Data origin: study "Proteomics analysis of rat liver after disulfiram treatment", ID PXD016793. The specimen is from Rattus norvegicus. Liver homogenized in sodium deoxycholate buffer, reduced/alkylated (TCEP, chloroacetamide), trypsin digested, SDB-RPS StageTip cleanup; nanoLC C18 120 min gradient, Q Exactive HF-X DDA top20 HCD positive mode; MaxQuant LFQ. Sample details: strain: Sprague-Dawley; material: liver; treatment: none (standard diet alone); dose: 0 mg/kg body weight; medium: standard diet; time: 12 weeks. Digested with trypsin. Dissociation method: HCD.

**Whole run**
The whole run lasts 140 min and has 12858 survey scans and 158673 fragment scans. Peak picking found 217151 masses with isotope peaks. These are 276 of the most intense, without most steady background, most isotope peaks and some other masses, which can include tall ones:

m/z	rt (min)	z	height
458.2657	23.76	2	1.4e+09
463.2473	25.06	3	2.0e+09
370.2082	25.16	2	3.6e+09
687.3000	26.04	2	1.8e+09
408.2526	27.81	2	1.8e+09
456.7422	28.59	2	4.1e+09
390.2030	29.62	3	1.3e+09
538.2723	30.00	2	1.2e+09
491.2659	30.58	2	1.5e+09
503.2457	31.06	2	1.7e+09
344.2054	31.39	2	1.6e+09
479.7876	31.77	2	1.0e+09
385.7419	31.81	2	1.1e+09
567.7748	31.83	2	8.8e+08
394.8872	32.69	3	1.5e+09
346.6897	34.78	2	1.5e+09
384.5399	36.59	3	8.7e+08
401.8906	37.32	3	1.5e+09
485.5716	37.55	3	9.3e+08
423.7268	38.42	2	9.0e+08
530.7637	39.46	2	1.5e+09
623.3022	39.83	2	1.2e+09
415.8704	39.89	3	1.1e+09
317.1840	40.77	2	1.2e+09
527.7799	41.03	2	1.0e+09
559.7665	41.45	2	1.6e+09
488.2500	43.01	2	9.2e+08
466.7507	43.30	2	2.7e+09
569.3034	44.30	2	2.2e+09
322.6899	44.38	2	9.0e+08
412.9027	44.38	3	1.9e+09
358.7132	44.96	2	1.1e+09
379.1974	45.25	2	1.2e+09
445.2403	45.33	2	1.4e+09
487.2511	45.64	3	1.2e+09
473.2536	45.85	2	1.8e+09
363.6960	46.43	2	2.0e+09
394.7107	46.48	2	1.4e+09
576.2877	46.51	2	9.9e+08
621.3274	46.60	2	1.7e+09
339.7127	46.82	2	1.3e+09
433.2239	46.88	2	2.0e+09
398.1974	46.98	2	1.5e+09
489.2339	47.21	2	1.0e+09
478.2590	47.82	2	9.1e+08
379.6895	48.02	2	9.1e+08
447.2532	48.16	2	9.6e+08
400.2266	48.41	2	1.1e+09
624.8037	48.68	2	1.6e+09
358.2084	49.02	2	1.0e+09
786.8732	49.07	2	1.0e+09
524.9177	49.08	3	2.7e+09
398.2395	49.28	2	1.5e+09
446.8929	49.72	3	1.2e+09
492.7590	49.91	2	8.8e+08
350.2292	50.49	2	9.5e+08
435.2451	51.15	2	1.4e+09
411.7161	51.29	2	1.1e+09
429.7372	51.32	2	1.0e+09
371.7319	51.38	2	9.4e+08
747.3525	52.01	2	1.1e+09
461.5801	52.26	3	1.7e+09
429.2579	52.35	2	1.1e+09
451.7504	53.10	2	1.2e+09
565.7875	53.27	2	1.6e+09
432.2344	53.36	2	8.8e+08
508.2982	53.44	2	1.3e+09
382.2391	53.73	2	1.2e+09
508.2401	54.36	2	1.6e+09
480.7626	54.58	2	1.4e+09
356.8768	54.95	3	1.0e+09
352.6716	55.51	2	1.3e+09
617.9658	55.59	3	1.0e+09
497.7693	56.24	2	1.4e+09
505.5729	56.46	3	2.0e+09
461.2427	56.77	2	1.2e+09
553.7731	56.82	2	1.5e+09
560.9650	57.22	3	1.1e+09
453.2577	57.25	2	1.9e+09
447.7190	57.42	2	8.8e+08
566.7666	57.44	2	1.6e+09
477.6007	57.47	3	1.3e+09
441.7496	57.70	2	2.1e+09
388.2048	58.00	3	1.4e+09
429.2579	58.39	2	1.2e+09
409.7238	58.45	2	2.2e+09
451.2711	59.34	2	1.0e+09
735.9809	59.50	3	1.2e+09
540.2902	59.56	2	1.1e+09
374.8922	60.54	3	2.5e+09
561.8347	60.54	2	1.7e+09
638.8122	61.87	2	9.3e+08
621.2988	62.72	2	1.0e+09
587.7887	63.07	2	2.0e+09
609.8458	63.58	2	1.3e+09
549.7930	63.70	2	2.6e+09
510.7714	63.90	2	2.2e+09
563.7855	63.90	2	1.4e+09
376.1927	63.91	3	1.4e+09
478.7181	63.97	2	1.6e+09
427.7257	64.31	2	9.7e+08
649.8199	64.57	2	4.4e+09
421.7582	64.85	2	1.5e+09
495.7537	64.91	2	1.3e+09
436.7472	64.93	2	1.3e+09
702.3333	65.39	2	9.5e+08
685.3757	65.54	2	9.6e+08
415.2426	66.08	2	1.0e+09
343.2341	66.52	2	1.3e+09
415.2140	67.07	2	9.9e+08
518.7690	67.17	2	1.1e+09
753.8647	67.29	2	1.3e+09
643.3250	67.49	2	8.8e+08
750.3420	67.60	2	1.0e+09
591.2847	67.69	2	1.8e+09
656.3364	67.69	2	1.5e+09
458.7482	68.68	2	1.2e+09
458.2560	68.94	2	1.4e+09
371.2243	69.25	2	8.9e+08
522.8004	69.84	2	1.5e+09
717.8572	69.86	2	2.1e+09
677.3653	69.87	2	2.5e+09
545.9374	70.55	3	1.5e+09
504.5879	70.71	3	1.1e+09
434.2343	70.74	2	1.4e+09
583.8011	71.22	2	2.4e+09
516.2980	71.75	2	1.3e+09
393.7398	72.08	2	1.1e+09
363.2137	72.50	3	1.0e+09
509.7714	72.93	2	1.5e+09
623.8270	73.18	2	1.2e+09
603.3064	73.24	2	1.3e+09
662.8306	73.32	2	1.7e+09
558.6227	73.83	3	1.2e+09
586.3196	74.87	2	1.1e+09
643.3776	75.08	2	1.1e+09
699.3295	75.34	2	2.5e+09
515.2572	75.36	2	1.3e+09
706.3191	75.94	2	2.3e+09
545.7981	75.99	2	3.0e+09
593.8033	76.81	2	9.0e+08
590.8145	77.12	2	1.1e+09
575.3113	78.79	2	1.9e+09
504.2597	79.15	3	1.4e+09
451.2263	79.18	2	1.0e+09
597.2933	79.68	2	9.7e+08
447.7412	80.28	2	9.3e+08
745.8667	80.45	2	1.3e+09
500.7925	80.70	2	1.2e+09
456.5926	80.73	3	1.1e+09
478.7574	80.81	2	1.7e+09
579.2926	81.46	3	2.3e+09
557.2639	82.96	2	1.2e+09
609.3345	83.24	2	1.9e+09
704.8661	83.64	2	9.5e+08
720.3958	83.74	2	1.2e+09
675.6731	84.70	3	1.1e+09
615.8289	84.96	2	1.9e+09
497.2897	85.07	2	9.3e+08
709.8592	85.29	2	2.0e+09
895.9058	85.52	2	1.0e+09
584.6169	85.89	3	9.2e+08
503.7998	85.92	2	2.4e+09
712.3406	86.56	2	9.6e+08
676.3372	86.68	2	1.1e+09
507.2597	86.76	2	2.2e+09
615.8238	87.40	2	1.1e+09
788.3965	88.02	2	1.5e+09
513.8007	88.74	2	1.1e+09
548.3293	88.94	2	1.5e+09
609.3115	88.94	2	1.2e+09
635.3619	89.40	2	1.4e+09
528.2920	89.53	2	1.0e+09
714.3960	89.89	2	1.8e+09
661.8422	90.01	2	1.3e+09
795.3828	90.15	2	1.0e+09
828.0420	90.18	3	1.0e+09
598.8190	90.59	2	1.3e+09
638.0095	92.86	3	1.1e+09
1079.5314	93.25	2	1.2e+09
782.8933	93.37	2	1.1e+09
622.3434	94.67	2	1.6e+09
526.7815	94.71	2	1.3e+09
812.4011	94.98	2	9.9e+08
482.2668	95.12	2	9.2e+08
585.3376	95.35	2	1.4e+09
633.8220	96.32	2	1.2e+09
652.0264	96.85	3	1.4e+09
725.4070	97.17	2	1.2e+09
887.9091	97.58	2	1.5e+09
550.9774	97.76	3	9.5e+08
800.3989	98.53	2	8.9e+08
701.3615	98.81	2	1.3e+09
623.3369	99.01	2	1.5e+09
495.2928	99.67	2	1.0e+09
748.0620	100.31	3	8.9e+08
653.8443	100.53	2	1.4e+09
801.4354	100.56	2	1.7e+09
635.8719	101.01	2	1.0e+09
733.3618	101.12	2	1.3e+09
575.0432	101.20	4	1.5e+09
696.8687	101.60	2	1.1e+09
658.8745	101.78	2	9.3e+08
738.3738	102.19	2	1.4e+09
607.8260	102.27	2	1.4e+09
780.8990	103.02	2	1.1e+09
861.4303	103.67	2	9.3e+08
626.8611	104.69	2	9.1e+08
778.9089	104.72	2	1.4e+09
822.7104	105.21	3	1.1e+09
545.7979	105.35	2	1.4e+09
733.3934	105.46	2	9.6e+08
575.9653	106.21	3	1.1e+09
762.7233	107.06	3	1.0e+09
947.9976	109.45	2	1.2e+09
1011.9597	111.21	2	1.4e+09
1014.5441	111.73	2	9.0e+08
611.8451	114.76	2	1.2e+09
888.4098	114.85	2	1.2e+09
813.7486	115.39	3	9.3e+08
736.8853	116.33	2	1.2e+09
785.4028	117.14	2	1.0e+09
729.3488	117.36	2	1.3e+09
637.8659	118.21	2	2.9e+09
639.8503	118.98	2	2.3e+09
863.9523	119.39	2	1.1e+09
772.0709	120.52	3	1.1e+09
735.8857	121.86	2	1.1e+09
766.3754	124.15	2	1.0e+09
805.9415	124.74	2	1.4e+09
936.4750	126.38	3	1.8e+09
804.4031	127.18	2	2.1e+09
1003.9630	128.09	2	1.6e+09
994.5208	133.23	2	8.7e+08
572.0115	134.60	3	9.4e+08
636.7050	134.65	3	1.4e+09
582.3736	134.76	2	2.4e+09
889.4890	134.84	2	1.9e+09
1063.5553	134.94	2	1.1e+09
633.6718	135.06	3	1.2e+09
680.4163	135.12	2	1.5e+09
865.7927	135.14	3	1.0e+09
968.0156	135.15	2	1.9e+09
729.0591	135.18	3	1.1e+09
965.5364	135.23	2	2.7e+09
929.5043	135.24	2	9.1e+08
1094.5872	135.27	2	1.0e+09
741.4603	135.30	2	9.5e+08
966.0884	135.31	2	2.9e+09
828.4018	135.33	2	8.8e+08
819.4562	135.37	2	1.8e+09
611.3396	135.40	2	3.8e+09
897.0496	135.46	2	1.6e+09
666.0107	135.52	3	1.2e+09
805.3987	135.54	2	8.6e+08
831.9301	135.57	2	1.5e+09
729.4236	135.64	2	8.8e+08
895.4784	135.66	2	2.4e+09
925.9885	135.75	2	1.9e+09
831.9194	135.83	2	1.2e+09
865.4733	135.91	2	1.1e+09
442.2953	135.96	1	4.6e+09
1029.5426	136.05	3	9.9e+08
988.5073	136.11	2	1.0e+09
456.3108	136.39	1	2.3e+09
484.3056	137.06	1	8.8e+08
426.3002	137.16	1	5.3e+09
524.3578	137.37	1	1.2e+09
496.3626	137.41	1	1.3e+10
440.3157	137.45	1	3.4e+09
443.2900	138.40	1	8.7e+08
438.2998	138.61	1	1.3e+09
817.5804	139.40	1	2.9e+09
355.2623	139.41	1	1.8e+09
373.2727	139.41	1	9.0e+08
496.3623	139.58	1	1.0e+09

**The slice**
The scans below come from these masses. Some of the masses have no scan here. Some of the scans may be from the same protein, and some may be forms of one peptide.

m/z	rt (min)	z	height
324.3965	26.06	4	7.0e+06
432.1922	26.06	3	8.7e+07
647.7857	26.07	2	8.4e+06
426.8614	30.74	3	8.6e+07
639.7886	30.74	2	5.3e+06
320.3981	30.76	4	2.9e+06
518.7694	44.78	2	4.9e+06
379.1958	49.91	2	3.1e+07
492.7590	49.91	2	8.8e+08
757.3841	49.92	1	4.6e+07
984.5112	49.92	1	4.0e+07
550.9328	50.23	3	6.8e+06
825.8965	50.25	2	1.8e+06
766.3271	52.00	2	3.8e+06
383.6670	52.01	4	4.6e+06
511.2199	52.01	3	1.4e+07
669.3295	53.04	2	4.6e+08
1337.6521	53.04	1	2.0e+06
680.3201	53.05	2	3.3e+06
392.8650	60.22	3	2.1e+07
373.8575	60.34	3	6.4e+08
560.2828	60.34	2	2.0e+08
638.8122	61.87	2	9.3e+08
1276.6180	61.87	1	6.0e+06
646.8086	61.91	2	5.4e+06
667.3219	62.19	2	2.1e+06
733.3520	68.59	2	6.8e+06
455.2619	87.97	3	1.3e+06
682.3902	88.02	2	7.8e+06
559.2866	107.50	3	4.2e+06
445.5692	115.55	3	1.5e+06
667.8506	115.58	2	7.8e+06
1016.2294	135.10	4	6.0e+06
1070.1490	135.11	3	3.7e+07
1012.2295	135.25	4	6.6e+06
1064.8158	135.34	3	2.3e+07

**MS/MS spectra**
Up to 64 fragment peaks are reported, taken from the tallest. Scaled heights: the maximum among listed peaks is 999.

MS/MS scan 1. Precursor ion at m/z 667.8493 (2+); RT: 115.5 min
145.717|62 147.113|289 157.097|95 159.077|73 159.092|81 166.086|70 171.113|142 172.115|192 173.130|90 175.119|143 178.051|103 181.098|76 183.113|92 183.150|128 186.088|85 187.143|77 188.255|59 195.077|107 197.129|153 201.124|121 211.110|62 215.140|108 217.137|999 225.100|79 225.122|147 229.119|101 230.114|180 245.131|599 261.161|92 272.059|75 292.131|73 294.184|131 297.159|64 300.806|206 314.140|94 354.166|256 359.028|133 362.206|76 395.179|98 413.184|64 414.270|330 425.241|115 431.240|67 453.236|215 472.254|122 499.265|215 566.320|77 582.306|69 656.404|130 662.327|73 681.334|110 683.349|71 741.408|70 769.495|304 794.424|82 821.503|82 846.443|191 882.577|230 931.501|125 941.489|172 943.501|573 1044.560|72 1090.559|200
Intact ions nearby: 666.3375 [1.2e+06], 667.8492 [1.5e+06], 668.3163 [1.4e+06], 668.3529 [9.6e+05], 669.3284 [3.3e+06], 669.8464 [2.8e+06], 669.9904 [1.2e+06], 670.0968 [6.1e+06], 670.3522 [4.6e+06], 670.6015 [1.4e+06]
Ion assignments: 147.113 is y1 | 217.137 is a2 | 245.131 is b2 | 362.206 is y3 | 472.254 is y8^2 | 499.265 is y4 | 582.306 is internal PSFIH | 741.408 is y6-H2O | 846.443 is y7 | 943.501 is y8 | 1090.559 is y9
Match: MLFPSFIHSQK - 0.99

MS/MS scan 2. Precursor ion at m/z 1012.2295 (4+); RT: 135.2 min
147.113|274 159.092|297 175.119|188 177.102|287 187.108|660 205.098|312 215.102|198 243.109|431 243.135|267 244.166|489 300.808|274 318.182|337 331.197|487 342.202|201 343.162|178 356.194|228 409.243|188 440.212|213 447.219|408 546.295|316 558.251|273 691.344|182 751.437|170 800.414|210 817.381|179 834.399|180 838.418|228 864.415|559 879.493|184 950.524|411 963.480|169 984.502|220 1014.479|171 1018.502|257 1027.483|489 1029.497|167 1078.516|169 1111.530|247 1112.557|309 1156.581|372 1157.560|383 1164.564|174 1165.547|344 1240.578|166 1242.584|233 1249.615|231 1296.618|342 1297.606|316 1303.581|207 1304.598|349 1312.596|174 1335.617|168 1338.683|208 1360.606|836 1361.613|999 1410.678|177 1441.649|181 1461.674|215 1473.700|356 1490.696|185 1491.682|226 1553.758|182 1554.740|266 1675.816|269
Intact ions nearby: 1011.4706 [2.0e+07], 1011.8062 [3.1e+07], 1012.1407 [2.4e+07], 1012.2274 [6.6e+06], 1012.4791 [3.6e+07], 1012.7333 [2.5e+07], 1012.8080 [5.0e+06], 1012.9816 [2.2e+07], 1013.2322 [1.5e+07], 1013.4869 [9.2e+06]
Ion assignments: 159.092 is W immonium | 175.119 is y1 | 691.344 is b6 | 838.418 is y14^2 | 984.502 is y8 | 1014.479 is b9-NH3 | 1018.502 is y17^2 | 1111.530 is y18^2 | 1112.557 is y9 | 1242.584 is y20^2 | 1249.615 is y10 | 1335.617 is y21^2 | 1441.649 is y23-H2O^2 | 1675.816 is y14
Match: NPQTHLKDPDMVWDFWSLC(cam)PESLHQVTFLFSDR - 0.90

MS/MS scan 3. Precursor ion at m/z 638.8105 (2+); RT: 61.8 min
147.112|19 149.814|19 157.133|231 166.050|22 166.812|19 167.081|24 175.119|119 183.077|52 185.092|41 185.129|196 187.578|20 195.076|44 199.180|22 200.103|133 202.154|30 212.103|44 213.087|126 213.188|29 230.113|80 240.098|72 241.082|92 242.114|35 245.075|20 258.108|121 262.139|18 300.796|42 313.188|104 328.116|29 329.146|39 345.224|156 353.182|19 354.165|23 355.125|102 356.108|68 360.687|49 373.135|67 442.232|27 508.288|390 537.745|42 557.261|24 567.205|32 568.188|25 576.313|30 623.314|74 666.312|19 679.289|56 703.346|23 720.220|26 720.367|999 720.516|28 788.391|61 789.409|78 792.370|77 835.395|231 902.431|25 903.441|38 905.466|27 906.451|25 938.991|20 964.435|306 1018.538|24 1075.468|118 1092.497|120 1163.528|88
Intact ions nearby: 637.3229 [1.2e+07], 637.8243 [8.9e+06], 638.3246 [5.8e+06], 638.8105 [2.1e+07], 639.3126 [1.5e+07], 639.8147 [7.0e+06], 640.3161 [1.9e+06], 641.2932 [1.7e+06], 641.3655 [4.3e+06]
Ion assignments: 157.133 is a2 | 175.119 is y1 | 185.092 is internal DP-CO | 185.129 is b2 | 200.103 is internal AQ | 213.087 is internal DP | 230.113 is internal QE-CO | 240.098 is internal QE-H2O | 245.075 is internal ED | 258.108 is internal QE | 313.188 is b3 | 328.116 is internal DPD | 329.146 is internal AQE | 345.224 is y3 | 355.125 is internal QED-H2O | 360.687 is y6^2 | 373.135 is internal QED | 442.232 is b4 | 508.288 is y4 | 537.745 is y9-H2O^2 | 557.261 is b5 | 623.314 is y5 | 703.346 is y6-NH3 | 720.367 is y6 | 835.395 is y7 | 964.435 is y8 | 1075.468 is y9-NH3 | 1092.497 is y9 | 1163.528 is y10
Match: LAQEDPDYGLR - 0.99

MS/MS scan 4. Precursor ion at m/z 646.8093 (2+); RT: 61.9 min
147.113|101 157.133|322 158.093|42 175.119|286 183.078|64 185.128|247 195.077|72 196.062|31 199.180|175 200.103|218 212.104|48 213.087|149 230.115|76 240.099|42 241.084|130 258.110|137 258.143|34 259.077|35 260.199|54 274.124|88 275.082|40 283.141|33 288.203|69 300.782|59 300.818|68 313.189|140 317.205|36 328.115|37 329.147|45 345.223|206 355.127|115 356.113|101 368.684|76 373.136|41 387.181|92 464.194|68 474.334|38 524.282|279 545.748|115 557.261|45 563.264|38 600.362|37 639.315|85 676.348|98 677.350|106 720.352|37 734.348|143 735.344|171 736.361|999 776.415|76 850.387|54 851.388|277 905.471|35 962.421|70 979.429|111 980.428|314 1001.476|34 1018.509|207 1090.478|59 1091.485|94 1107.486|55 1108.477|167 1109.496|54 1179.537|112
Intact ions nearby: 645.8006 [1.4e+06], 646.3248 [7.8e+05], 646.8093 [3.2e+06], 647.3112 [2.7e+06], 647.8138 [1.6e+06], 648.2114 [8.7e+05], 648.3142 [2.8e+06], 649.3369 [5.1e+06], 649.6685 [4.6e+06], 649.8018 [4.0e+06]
Ion assignments: nothing assigned
Match: none found

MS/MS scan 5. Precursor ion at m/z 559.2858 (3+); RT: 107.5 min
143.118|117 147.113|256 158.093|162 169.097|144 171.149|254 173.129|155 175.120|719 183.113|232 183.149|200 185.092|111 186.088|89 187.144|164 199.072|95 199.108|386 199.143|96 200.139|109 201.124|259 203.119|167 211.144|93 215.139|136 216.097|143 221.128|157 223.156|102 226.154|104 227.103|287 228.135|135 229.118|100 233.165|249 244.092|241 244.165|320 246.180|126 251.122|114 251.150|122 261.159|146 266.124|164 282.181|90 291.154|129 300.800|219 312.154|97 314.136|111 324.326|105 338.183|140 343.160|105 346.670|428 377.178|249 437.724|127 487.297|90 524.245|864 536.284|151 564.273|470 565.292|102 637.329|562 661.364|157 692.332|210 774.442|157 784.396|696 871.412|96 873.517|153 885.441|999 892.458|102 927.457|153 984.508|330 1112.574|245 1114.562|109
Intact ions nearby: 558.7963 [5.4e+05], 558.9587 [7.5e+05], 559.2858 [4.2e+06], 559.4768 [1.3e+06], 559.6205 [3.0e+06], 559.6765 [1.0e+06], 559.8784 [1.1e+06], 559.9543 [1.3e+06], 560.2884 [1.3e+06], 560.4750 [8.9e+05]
Compared with scan 2, this peptide measures about 2370.05 Da lighter. Recurring here: scan 2's y1, y8 and y9.
Ion assignments: 158.093 is y1-NH3 | 173.129 is internal SL-CO | 175.120 is y1 | 183.113 is internal SL-H2O | 199.108 is a2 | 200.139 is internal QV-CO | 201.124 is internal SL | 223.156 is internal LH-CO | 227.103 is b2 | 228.135 is internal QV | 233.165 is internal FL-CO | 251.150 is internal LH | 261.159 is internal FL | 266.124 is internal HQ | 314.136 is b3 | 338.183 is internal SLH | 346.670 is b6^2 | 377.178 is y3 | 437.724 is b8-H2O^2 | 524.245 is y4 | 536.284 is a5 | 564.273 is b5 | 637.329 is y5 | 692.332 is b6 | 784.396 is y6 | 885.441 is y7 | 892.458 is b8 | 984.508 is y8 | 1112.574 is y9
Match: PESLHQVTFLFSDR - 0.99

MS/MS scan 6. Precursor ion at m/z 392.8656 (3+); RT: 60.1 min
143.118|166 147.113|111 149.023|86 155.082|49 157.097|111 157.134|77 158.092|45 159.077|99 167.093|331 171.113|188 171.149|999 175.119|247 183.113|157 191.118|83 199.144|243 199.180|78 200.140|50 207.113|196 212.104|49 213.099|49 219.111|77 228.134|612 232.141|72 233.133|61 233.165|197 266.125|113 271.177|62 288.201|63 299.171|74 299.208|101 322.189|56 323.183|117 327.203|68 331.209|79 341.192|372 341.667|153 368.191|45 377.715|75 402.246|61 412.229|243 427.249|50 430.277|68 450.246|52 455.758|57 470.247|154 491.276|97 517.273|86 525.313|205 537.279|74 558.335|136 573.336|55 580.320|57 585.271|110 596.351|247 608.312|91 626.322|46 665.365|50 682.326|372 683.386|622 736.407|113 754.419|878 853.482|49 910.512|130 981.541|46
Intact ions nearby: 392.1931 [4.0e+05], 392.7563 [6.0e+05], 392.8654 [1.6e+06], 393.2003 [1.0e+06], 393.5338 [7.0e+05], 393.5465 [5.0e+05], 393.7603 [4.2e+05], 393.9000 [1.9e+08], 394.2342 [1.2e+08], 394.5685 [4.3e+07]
Ion assignments: 158.092 is y1-NH3 | 175.119 is y1 | 233.165 is a2 | 341.667 is y5^2 | 470.247 is y3 | 585.271 is y4 | 682.326 is y5
Match: LFAYPDTH(cam)R - 0.40

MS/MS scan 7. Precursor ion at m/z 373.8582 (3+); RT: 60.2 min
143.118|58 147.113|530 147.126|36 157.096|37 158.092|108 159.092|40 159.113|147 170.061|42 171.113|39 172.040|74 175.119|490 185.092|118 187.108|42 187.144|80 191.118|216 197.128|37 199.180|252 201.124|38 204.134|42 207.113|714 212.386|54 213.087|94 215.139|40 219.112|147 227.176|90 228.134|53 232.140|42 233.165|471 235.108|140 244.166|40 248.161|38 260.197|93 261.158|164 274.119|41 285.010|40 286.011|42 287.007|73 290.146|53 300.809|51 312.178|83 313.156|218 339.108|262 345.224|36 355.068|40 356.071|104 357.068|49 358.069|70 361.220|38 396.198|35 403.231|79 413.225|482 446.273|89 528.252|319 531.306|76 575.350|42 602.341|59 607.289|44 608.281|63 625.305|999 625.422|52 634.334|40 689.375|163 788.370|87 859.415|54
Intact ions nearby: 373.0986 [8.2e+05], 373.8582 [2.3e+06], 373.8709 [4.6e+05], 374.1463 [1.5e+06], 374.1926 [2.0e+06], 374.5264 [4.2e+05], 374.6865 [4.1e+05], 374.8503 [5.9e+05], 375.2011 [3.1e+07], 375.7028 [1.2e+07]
Ion assignments: 158.092 is y1-NH3 | 175.119 is y1 | 185.092 is internal PD-CO | 191.118 is internal FA-CO | 207.113 is internal AY-CO | 213.087 is internal PD | 219.112 is internal FA | 233.165 is a2 | 235.108 is internal AY | 261.158 is b2 | 312.178 is y2 | 313.156 is y5^2 | 396.198 is y3-NH3 | 413.225 is y3 | 528.252 is y4 | 607.289 is y5-H2O | 608.281 is y5-NH3 | 625.305 is y5 | 788.370 is y6
Match: LFAYPDTHR - 0.99

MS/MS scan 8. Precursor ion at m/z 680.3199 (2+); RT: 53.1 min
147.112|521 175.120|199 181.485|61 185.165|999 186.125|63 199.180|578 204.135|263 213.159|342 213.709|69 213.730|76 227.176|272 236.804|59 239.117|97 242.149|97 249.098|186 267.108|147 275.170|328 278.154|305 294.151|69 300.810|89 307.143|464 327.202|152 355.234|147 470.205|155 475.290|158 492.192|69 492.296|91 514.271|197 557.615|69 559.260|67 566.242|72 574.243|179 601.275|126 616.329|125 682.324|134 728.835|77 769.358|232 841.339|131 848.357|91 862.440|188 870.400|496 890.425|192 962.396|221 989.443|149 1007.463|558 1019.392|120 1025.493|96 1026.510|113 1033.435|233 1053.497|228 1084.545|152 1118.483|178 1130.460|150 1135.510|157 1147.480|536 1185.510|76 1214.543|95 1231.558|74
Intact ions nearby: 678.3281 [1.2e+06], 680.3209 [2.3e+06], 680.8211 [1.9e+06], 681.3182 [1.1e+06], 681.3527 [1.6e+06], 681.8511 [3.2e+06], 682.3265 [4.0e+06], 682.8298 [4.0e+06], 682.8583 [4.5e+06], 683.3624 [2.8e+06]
Ion assignments: 147.112 is y1 | 185.165 is a2 | 213.159 is b2 | 307.143 is y2 | 327.202 is b3 | 470.205 is y3 | 574.243 is y10^2 | 848.357 is y7 | 862.440 is a9 | 890.425 is b9 | 962.396 is y8 | 1033.435 is y9 | 1053.497 is b10 | 1130.460 is y10-NH3 | 1147.480 is y10
Match: LVNANGEAVYC(cam)K, carrying a sodium ion in place of a proton (+21.982 Da) at an undetermined site - 0.90

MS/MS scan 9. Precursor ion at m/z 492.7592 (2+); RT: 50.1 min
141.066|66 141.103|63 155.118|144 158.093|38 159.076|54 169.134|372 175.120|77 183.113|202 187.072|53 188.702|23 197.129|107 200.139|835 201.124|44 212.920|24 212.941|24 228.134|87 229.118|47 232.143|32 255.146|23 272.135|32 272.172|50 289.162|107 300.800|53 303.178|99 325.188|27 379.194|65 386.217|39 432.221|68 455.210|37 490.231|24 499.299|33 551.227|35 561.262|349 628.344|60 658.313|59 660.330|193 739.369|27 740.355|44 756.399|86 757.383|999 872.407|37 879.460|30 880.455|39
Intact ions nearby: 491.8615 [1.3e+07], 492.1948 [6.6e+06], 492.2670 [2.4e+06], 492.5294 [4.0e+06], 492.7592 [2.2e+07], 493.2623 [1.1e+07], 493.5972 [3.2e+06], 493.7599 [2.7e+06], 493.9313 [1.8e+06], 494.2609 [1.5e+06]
Ion assignments: 158.093 is y1-NH3 | 169.134 is internal PV-CO | 175.120 is y1 | 197.129 is internal PV | 200.139 is a2 | 201.124 is internal VE-CO | 228.134 is b2 | 229.118 is internal VE | 232.143 is y2 | 303.178 is y3 | 325.188 is b3 | 379.194 is y7^2 | 432.221 is y4 | 561.262 is y5 | 660.330 is y6 | 739.369 is y7-H2O | 740.355 is y7-NH3 | 757.383 is y7
Match: NLPVEEAGR - 0.99

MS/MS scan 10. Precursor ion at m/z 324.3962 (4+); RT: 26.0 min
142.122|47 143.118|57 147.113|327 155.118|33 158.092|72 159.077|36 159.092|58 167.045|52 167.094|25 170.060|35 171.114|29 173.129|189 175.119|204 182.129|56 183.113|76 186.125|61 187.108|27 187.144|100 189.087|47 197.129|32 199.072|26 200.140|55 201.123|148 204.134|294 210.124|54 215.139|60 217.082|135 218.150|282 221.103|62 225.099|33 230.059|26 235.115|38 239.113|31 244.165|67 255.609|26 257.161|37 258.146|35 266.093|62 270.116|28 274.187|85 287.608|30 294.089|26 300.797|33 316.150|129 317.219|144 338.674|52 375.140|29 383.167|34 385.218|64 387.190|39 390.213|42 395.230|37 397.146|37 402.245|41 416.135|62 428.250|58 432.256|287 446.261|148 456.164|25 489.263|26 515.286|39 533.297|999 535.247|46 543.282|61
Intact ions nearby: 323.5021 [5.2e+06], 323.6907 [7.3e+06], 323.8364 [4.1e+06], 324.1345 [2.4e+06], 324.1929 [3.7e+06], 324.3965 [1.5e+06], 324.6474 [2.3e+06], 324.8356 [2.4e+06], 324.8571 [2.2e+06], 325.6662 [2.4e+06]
Ion assignments: 147.113 is y1 | 221.103 is b2-CH4SO | 338.674 is y6^2 | 395.230 is y3 | 456.164 is b4
Match: HM(ox)NGYGSHTFK - 0.90

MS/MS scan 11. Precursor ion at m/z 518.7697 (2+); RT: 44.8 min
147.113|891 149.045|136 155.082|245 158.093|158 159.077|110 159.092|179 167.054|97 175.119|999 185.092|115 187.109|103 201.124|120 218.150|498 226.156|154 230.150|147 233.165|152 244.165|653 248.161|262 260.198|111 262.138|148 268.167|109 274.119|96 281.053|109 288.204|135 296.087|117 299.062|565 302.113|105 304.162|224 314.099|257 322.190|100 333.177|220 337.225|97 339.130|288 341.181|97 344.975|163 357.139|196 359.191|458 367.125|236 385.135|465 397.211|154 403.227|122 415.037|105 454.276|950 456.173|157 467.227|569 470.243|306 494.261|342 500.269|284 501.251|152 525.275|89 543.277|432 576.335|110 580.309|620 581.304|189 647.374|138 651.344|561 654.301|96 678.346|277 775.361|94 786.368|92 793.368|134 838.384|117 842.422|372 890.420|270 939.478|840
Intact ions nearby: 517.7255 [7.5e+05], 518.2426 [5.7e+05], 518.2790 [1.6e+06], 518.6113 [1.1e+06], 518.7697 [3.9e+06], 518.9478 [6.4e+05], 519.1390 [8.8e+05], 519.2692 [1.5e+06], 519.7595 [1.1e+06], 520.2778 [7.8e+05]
Ion assignments: 147.113 is y1 | 262.138 is y2 | 268.167 is internal PGI | 341.181 is y3-H2O | 359.191 is y3 | 397.211 is internal PGIE | 470.243 is y9^2 | 494.261 is b5 | 543.277 is y5 | 654.301 is y6-H2O | 678.346 is b7 | 842.422 is y8 | 890.420 is b9 | 939.478 is y9
Match: PPGIEPSPDK - 0.99

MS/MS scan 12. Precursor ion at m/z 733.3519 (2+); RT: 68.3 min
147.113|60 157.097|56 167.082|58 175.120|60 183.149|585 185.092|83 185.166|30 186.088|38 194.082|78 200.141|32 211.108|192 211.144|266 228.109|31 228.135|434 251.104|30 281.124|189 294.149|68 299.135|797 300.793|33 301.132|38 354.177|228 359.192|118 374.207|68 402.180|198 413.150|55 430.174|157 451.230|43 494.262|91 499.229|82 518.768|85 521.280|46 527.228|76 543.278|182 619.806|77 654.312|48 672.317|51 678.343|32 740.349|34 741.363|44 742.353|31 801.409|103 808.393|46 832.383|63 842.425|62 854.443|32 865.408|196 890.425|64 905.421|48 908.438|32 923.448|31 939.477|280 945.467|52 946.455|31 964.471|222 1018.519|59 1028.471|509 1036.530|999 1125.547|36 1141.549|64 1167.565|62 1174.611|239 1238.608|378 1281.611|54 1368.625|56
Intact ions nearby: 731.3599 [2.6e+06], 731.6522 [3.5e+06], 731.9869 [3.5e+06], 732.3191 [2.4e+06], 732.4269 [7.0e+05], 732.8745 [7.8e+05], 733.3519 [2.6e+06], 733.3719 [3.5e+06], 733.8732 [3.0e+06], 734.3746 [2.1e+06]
Relative to scan 11, the neutral mass is about 429.16 Da heavier. The peaks in common include that scan's y1, y3, y5, y8 and y9.
Ion assignments: 147.113 is y1 | 157.097 is a2 | 167.082 is b2-H2O | 185.092 is b2 | 281.124 is b3-H2O | 299.135 is b3 | 359.192 is y3 | 402.180 is a4 | 413.150 is b4-NH3 | 430.174 is b4 | 494.262 is internal PPGIE | 499.229 is a5 | 518.768 is y10^2 | 527.228 is b5 | 543.278 is y5 | 654.312 is y6-H2O | 672.317 is y6 | 842.425 is y8 | 905.421 is b9-H2O | 939.477 is y9 | 1018.519 is y10-H2O | 1036.530 is y10 | 1167.565 is y11 | 1281.611 is y12
Match: PSNMPPGIEPSPDK - 0.99

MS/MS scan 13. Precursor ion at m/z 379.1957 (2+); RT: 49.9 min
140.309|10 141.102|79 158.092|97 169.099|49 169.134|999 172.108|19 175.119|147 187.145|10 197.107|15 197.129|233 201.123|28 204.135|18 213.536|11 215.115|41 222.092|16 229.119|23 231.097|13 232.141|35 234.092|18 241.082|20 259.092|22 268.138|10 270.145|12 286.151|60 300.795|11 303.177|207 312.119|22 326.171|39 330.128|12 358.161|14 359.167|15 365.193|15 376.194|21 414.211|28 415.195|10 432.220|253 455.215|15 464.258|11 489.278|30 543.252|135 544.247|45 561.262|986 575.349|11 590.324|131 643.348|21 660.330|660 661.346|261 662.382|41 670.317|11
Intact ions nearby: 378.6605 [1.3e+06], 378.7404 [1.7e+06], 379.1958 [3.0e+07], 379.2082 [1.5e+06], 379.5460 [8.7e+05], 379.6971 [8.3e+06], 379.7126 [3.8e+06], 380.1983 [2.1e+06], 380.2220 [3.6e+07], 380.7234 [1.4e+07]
Against scan 9, the neutral mass is about 227.13 Da lighter. The two peak together, so the shorter may have broken off the longer in the ion source. The peaks in common include scan 9's y1, y2, y3, y4, y5 and y6.
Ion assignments: 158.092 is y1-NH3 | 169.134 is a2 | 175.119 is y1 | 197.129 is b2 | 201.123 is internal VE-CO | 215.115 is y2-NH3 | 229.119 is internal VE | 231.097 is internal EE-CO | 232.141 is y2 | 241.082 is internal EE-H2O | 259.092 is internal EE | 286.151 is y3-NH3 | 303.177 is y3 | 312.119 is internal EEA-H2O | 326.171 is b3 | 330.128 is internal EEA | 358.161 is internal VEE | 414.211 is y4-H2O | 415.195 is y4-NH3 | 432.220 is y4 | 455.215 is b4 | 543.252 is y5-H2O | 561.262 is y5 | 660.330 is y6
Match: PVEEAGR - 0.99

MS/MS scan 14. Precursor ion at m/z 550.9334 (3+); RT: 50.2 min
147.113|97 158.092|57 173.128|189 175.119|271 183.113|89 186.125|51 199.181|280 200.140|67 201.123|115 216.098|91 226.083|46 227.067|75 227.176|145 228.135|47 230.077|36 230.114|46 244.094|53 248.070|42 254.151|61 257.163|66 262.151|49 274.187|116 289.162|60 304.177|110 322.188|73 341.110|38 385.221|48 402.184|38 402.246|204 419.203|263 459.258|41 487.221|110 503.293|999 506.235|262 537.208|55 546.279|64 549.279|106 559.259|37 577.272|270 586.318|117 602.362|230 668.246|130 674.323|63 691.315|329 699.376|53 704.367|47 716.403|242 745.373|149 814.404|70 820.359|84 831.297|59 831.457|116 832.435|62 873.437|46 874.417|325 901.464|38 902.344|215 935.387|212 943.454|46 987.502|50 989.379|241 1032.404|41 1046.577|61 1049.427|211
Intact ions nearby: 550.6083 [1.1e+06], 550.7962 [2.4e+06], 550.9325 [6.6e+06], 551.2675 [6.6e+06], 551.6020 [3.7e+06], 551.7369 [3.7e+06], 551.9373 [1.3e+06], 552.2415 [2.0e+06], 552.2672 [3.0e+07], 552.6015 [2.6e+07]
Ion assignments: 158.092 is y1-NH3 | 173.128 is internal VT-CO | 175.119 is y1 | 183.113 is internal VT-H2O | 200.140 is internal QV-CO | 201.123 is internal VT | 216.098 is internal NE-CO | 226.083 is internal NE-H2O | 228.135 is internal QV | 230.077 is internal DN | 230.114 is internal TQ | 244.094 is internal NE | 257.163 is y2-NH3 | 274.187 is y2 | 304.177 is b2 | 385.221 is y3-NH3 | 402.246 is y3 | 419.203 is b3 | 503.293 is y4 | 506.235 is b4 | 549.279 is a5 | 559.259 is b5-H2O | 577.272 is b5 | 602.362 is y5 | 691.315 is b6 | 699.376 is y6-NH3 | 716.403 is y6 | 814.404 is y7-NH3 | 820.359 is b7 | 935.387 is b8 | 943.454 is y8-NH3 | 1032.404 is b9-NH3 | 1049.427 is b9
Match: RFN(deam)SANEDNVTQVR - 0.98

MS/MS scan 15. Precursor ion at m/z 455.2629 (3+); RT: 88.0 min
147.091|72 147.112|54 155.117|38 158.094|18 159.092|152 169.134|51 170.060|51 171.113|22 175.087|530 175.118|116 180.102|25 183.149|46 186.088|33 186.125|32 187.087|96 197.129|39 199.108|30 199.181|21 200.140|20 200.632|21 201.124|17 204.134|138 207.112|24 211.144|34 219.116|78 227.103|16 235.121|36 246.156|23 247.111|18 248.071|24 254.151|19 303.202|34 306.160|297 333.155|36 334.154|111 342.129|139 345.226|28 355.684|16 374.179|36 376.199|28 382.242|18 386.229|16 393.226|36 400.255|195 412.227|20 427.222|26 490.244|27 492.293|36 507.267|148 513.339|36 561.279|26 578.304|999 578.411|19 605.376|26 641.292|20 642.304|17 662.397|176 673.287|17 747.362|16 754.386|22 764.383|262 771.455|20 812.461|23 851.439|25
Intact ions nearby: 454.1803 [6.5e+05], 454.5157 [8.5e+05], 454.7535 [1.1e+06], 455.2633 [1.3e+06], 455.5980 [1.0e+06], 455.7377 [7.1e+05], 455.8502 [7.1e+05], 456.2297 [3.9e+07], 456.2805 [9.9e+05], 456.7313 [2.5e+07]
Ion assignments: 147.112 is y1 | 186.125 is y2-H2O | 200.632 is y4^2 | 204.134 is y2 | 235.121 is b2 | 303.202 is y3 | 382.242 is y4-H2O | 400.255 is y4 | 513.339 is y5 | 851.439 is b7
Match: PHKDYPLIPVGK - 0.90

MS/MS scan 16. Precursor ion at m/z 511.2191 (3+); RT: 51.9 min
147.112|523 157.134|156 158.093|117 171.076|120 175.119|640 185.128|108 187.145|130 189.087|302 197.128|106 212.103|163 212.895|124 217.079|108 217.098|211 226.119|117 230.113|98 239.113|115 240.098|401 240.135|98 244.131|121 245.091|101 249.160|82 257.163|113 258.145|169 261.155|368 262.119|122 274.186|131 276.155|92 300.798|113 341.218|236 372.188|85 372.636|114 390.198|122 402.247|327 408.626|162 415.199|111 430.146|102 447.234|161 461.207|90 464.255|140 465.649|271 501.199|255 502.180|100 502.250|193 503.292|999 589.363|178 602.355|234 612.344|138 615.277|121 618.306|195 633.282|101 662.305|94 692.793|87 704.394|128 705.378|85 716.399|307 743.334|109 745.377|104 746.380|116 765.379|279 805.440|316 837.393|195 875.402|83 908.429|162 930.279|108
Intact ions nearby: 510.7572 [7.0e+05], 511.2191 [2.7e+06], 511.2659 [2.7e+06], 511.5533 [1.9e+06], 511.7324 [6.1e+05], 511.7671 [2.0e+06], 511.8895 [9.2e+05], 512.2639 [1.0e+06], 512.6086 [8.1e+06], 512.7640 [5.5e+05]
Compared with scan 14, this peptide measures about 119.14 Da lighter. The peaks in common include scan 14's y1, y2, y3, y4, y5 and y6. Shifted by that mass: that scan's b9 to 930.279 (b8 here).
Ion assignments: 158.093 is y1-NH3 | 175.119 is y1 | 245.091 is b2-NH3 | 257.163 is y2-NH3 | 262.119 is b2 | 274.186 is y2 | 402.247 is y3 | 503.292 is y4 | 602.355 is y5 | 692.793 is y12^2 | 716.399 is y6 | 930.279 is b8
Match: FNSANEDNVTQVR + a calcium ion in place of two protons (+37.947 Da) (site open) - 0.90

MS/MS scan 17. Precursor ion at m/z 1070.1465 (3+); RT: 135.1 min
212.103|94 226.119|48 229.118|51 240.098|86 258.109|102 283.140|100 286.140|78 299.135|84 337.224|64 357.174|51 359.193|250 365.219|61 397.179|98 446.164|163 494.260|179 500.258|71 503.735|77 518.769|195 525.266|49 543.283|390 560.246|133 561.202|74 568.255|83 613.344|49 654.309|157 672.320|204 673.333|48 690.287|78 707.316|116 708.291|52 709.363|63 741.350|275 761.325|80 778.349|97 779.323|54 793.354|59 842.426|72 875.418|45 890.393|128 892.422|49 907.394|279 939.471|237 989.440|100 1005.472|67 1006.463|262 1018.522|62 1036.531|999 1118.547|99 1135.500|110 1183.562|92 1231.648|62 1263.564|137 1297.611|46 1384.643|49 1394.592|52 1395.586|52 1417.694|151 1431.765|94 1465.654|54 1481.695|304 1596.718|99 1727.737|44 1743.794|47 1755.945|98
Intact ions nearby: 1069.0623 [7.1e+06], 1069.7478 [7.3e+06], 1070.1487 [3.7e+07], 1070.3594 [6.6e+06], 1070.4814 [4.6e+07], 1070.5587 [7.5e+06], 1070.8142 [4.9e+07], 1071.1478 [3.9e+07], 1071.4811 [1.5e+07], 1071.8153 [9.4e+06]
Against scan 12, this peptide measures about 1742.73 Da heavier. Shared peaks include scan 12's y3, y6, y8, y9, y10 and y10^2.
Ion assignments: 212.103 is b2 | 229.118 is internal EV | 240.098 is internal EQ-H2O | 258.109 is internal EQ | 283.140 is b3 | 299.135 is internal PSN | 357.174 is internal VEQ | 359.193 is y3 | 365.219 is internal PPGI | 397.179 is b4 | 494.260 is internal PPGIE | 518.769 is y10^2 | 525.266 is y5-H2O | 560.246 is b5 | 654.309 is y6-H2O | 672.320 is y6 | 690.287 is b6-NH3 | 707.316 is b6 | 741.350 is y14^2 | 761.325 is b7-NH3 | 778.349 is b7 | 842.426 is y8 | 907.394 is b8 | 939.471 is y9 | 989.440 is b9-NH3 | 1006.463 is b9 | 1018.522 is y10-H2O | 1036.531 is y10 | 1135.500 is b10 | 1183.562 is y11 | 1263.564 is b11 | 1297.611 is y12 | 1384.643 is y13 | 1417.694 is y14-CH4SO | 1465.654 is b13 | 1481.695 is y14 | 1596.718 is y15 | 1727.737 is b15 | 1743.794 is y16
Match: NPANYFAEVEQMAFDPSNM(ox)PPGIEPSPDK - 0.99

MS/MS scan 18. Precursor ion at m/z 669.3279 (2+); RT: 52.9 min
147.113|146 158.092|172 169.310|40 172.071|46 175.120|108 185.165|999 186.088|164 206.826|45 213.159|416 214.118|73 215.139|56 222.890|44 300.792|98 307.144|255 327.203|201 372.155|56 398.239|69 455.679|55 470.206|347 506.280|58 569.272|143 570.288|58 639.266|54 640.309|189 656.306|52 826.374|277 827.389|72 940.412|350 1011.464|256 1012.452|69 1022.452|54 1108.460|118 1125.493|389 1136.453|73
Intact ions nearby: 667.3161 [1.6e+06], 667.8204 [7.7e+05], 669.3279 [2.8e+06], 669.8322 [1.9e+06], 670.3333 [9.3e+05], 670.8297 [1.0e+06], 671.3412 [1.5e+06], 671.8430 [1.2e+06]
Relative to scan 8, this peptide measures about 21.98 Da lighter. The peaks in common include that scan's b2, b3, y1, y2 and y3. Moved by the same mass: scan 8's y7 to 826.374, y8 to 940.412, y9 to 1011.464, y10 to 1125.493.
Ion assignments: 147.113 is y1 | 158.092 is internal NA-CO | 172.071 is internal NG | 185.165 is a2 | 186.088 is internal NA | 213.159 is b2 | 214.118 is internal VN | 307.144 is y2 | 327.203 is b3 | 398.239 is b4 | 470.206 is y3 | 569.272 is y4 | 640.309 is y5 | 826.374 is y7 | 940.412 is y8 | 1011.464 is y9 | 1108.460 is y10-NH3 | 1125.493 is y10
Match: LVNANGEAVYC(cam)K - 0.99

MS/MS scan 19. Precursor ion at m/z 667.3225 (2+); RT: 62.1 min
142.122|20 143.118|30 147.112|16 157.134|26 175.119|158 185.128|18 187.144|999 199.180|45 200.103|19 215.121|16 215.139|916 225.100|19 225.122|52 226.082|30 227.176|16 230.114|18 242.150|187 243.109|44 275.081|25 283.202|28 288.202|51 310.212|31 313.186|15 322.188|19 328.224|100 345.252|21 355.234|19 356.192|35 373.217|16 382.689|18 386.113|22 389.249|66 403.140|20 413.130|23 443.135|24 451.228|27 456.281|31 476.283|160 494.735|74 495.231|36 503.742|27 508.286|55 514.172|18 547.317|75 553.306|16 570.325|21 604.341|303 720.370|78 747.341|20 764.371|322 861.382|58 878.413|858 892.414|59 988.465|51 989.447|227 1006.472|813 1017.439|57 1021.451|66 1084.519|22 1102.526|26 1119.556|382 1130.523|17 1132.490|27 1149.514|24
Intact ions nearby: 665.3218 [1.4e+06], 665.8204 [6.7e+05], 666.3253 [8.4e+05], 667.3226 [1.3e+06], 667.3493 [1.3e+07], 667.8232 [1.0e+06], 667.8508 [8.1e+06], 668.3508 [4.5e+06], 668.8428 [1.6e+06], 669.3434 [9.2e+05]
Ion assignments: 157.134 is a2 | 175.119 is y1 | 185.128 is b2 | 288.202 is y2 | 313.186 is b3 | 508.286 is y4 | 720.370 is y6 | 892.414 is y7 | 1021.451 is y8 | 1132.490 is y9-NH3 | 1149.514 is y9
Match: LAQED(cam)PDYGLR - 0.35

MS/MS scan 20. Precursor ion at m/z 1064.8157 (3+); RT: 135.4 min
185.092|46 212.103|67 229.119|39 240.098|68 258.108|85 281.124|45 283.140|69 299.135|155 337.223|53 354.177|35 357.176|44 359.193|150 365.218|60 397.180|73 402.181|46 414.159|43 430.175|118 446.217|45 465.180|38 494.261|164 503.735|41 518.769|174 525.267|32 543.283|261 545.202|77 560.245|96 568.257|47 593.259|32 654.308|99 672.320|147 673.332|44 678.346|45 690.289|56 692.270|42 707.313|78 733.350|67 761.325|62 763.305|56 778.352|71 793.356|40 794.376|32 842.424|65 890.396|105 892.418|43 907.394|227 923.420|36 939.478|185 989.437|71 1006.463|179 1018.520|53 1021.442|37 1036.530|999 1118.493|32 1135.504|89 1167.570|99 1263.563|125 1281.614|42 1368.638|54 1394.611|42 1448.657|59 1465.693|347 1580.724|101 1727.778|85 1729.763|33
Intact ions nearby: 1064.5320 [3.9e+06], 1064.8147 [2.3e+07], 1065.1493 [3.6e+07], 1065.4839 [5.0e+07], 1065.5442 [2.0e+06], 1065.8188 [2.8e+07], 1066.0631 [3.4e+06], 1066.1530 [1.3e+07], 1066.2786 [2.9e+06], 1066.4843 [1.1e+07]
Relative to scan 17, the neutral mass is about 15.99 Da lighter. Shared peaks include that scan's b10, b11, y3, y6, y8, y9, y10 and y10^2. Moved by the same mass, divided by the ion's charge: scan 17's y11 to 1167.570, y12 to 1281.614, y13 to 1368.638, y14 to 1465.693, y14^2 to 733.350.
Ion assignments: 185.092 is internal PS | 212.103 is b2 | 229.119 is internal EV | 240.098 is internal EQ-H2O | 258.108 is internal EQ | 281.124 is internal PSN-H2O | 283.140 is b3 | 299.135 is internal PSN | 357.176 is internal VEQ | 359.193 is y3 | 365.218 is internal PPGI | 397.180 is b4 | 414.159 is internal DPSN | 430.175 is internal PSNM | 465.180 is internal MAFD | 494.261 is internal PPGIE | 518.769 is y10^2 | 525.267 is y5-H2O | 560.245 is b5 | 654.308 is y6-H2O | 672.320 is y6 | 690.289 is b6-NH3 | 707.313 is b6 | 733.350 is y14^2 | 761.325 is b7-NH3 | 778.352 is b7 | 842.424 is y8 | 907.394 is b8 | 939.478 is y9 | 989.437 is b9-NH3 | 1006.463 is b9 | 1018.520 is y10-H2O | 1036.530 is y10 | 1135.504 is b10 | 1167.570 is y11 | 1263.563 is b11 | 1281.614 is y12 | 1368.638 is y13 | 1394.611 is b12 | 1465.693 is y14 | 1580.724 is y15 | 1727.778 is y16
Match: NPANYFAEVEQMAFDPSNMPPGIEPSPDK - 0.99

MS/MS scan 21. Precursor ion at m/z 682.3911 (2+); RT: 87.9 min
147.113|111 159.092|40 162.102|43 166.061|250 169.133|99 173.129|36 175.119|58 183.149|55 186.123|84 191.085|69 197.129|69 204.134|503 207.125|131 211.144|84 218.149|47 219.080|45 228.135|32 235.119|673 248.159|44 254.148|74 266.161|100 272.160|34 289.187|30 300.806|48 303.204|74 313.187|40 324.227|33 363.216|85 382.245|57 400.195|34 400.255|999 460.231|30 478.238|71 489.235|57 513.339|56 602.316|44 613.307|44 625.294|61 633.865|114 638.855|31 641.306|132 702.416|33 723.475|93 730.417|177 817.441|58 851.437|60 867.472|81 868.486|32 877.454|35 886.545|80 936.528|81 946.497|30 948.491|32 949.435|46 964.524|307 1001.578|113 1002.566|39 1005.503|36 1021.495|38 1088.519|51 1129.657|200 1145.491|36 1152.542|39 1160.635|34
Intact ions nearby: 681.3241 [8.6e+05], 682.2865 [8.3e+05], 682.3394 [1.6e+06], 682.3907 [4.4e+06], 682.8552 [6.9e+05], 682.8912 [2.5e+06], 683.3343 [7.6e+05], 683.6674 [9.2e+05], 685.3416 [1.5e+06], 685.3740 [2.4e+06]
The same neutral mass as scan 15, at another charge and at about the same time. Recurring here: that scan's b2, b7, y1, y2, y3, y4 and y5.
Ion assignments: 147.113 is y1 | 169.133 is internal PV-CO | 183.149 is internal PL-CO | 186.123 is y2-H2O | 197.129 is internal PV | 204.134 is y2 | 207.125 is a2 | 211.144 is internal PL | 235.119 is b2 | 254.148 is internal PVG | 266.161 is internal HK | 303.204 is y3 | 324.227 is internal PLI | 363.216 is b3 | 382.245 is y4-H2O | 400.255 is y4 | 460.231 is b4-H2O | 478.238 is b4 | 489.235 is internal DYPL | 513.339 is y5 | 613.307 is a5 | 633.865 is y11^2 | 641.306 is b5 | 723.475 is y7 | 851.437 is b7 | 886.545 is y8 | 936.528 is a8 | 946.497 is b8-H2O | 964.524 is b8 | 1001.578 is y9 | 1129.657 is y10 | 1160.635 is b10
Match: PHKDYPLIPVGK - 0.99

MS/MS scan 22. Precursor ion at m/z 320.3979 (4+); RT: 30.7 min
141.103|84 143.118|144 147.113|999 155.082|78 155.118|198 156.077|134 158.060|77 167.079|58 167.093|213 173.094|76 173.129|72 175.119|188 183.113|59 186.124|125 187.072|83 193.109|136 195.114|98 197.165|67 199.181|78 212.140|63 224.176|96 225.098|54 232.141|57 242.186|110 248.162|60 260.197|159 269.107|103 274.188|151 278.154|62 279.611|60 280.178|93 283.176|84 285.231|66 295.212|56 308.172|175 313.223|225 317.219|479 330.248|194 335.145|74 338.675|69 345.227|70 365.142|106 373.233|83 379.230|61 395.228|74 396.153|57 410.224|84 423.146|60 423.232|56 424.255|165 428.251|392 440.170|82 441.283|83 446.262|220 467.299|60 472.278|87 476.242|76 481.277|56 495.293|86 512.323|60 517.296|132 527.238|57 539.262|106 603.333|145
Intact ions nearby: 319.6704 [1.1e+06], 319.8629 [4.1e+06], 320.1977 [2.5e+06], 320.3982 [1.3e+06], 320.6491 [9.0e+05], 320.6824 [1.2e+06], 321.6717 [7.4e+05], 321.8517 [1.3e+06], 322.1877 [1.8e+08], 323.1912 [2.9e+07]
Against scan 10, the neutral mass is about 15.99 Da lighter. The peaks in common include that scan's y1, y3 and y6^2. Shifted by that mass: that scan's b4 to 440.170.
Ion assignments: 147.113 is y1 | 269.107 is b2 | 338.675 is y6^2 | 365.142 is b3-H2O | 395.228 is y3 | 423.146 is b4-NH3 | 440.170 is b4
Match: HMNGYGSHTFK - 0.98

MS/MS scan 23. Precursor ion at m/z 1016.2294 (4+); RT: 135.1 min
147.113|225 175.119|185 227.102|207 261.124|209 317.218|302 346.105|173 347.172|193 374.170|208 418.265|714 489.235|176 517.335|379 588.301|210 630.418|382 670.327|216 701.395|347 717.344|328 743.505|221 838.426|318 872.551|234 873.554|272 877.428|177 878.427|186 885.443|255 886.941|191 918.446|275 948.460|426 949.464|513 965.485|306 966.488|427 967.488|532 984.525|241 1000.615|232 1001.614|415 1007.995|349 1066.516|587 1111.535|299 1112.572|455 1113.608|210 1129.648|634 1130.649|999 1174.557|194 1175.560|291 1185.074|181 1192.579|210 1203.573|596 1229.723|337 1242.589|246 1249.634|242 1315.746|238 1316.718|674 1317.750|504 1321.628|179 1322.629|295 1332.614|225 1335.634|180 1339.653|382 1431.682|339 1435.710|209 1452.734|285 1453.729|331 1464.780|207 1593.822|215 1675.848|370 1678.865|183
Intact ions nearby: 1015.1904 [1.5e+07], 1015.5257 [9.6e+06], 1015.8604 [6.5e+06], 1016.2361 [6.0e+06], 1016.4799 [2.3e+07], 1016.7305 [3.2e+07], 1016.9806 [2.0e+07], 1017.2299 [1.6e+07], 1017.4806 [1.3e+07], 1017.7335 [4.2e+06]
Relative to scan 2, the neutral mass is about 16.00 Da heavier. Recurring here: scan 2's y8, y9, y10, y14, y14^2, y18^2, y20^2 and y21^2.
Ion assignments: 175.119 is y1 | 838.426 is y14^2 | 885.443 is y7 | 918.446 is y15^2 | 967.488 is y8-NH3 | 984.525 is y8 | 1111.535 is y18^2 | 1112.572 is y9 | 1185.074 is y19^2 | 1242.589 is y20^2 | 1249.634 is y10 | 1335.634 is y21^2 | 1675.848 is y14
Match: NPQTHLKDPDM(ox)VWDFWSLC(cam)PESLHQVTFLFSDR - 0.90
Probable second peptide in the scan: QFAPIHAEAPEFIEM(ox)SVEQEILVTGIK, charge 3, m/z 1014.86; its peaks: 147.113 is y1 | 317.218 is y3 | 347.172 is b3 | 418.265 is y4 | 517.335 is y5 | 630.418 is y6 | 743.505 is y7 | 872.551 is y8 | 965.485 is b9 | 1129.648 is y10 | 1315.746 is y12

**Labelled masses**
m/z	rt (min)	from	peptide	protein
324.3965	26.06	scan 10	HM(ox)NGYGSHTFK	Cat
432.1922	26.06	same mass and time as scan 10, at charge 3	HM(ox)NGYGSHTFK	Cat
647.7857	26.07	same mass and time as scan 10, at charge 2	HM(ox)NGYGSHTFK	Cat
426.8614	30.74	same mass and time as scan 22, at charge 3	HMNGYGSHTFK	Cat
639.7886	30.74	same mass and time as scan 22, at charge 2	HMNGYGSHTFK	Cat
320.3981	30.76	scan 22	HMNGYGSHTFK	Cat
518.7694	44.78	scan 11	PPGIEPSPDK	Cat
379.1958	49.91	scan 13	PVEEAGR	Cat
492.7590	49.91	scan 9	NLPVEEAGR	Cat
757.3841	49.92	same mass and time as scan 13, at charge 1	PVEEAGR	Cat
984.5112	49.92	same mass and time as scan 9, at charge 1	NLPVEEAGR	Cat
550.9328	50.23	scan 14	RFN(deam)SANEDNVTQVR	Cat
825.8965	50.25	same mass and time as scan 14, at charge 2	RFN(deam)SANEDNVTQVR	Cat
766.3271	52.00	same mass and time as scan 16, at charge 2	FNSANEDNVTQVR plus a calcium ion in place of two protons (+37.947 Da), site not determined	Cat
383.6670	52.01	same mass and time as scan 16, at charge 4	FNSANEDNVTQVR + a calcium ion in place of two protons (+37.947 Da) (site open)	Cat
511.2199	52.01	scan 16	FNSANEDNVTQVR with a calcium ion in place of two protons (+37.947 Da); the site is not settled	Cat
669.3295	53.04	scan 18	LVNANGEAVYC(cam)K	Cat
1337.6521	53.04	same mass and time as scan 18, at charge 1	LVNANGEAVYC(cam)K	Cat
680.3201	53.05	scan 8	LVNANGEAVYC(cam)K plus a sodium ion in place of a proton (+21.982 Da), site not determined	Cat
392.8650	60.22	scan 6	LFAYPDTH(cam)R (only a guess)	Cat, if the peptide is right
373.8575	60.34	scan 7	LFAYPDTHR	Cat
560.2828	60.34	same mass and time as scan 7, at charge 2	LFAYPDTHR	Cat
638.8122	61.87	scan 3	LAQEDPDYGLR	Cat
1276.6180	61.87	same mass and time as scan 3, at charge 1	LAQEDPDYGLR	Cat
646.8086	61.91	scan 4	not assigned	-
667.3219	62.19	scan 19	LAQED(cam)PDYGLR (only a guess)	Cat, if the peptide is right
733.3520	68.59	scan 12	PSNMPPGIEPSPDK	Cat
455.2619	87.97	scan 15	PHKDYPLIPVGK	Cat
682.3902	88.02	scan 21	PHKDYPLIPVGK	Cat
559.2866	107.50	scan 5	PESLHQVTFLFSDR	Cat
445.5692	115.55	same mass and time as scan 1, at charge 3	MLFPSFIHSQK	Cat
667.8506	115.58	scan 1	MLFPSFIHSQK	Cat
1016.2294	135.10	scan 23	NPQTHLKDPDM(ox)VWDFWSLC(cam)PESLHQVTFLFSDR	Cat
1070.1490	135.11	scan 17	NPANYFAEVEQMAFDPSNM(ox)PPGIEPSPDK	Cat
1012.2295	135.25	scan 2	NPQTHLKDPDMVWDFWSLC(cam)PESLHQVTFLFSDR	Cat
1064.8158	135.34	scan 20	NPANYFAEVEQMAFDPSNMPPGIEPSPDK	Cat

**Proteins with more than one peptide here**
- Scans 1, 2, 3, 5, 7, 8, 9, 10, 11, 12, 13, 14, 15, 16, 17, 18, 20, 21, 22 and 23: 15 peptides of Catalase (Cat, P04762). These scans cover residues 159-169, 171-203, 211-233, 244-263, 304-315, 321-349, 355-363 and 431-444 of its 527 residues. Scans 6 and 19 may belong here too.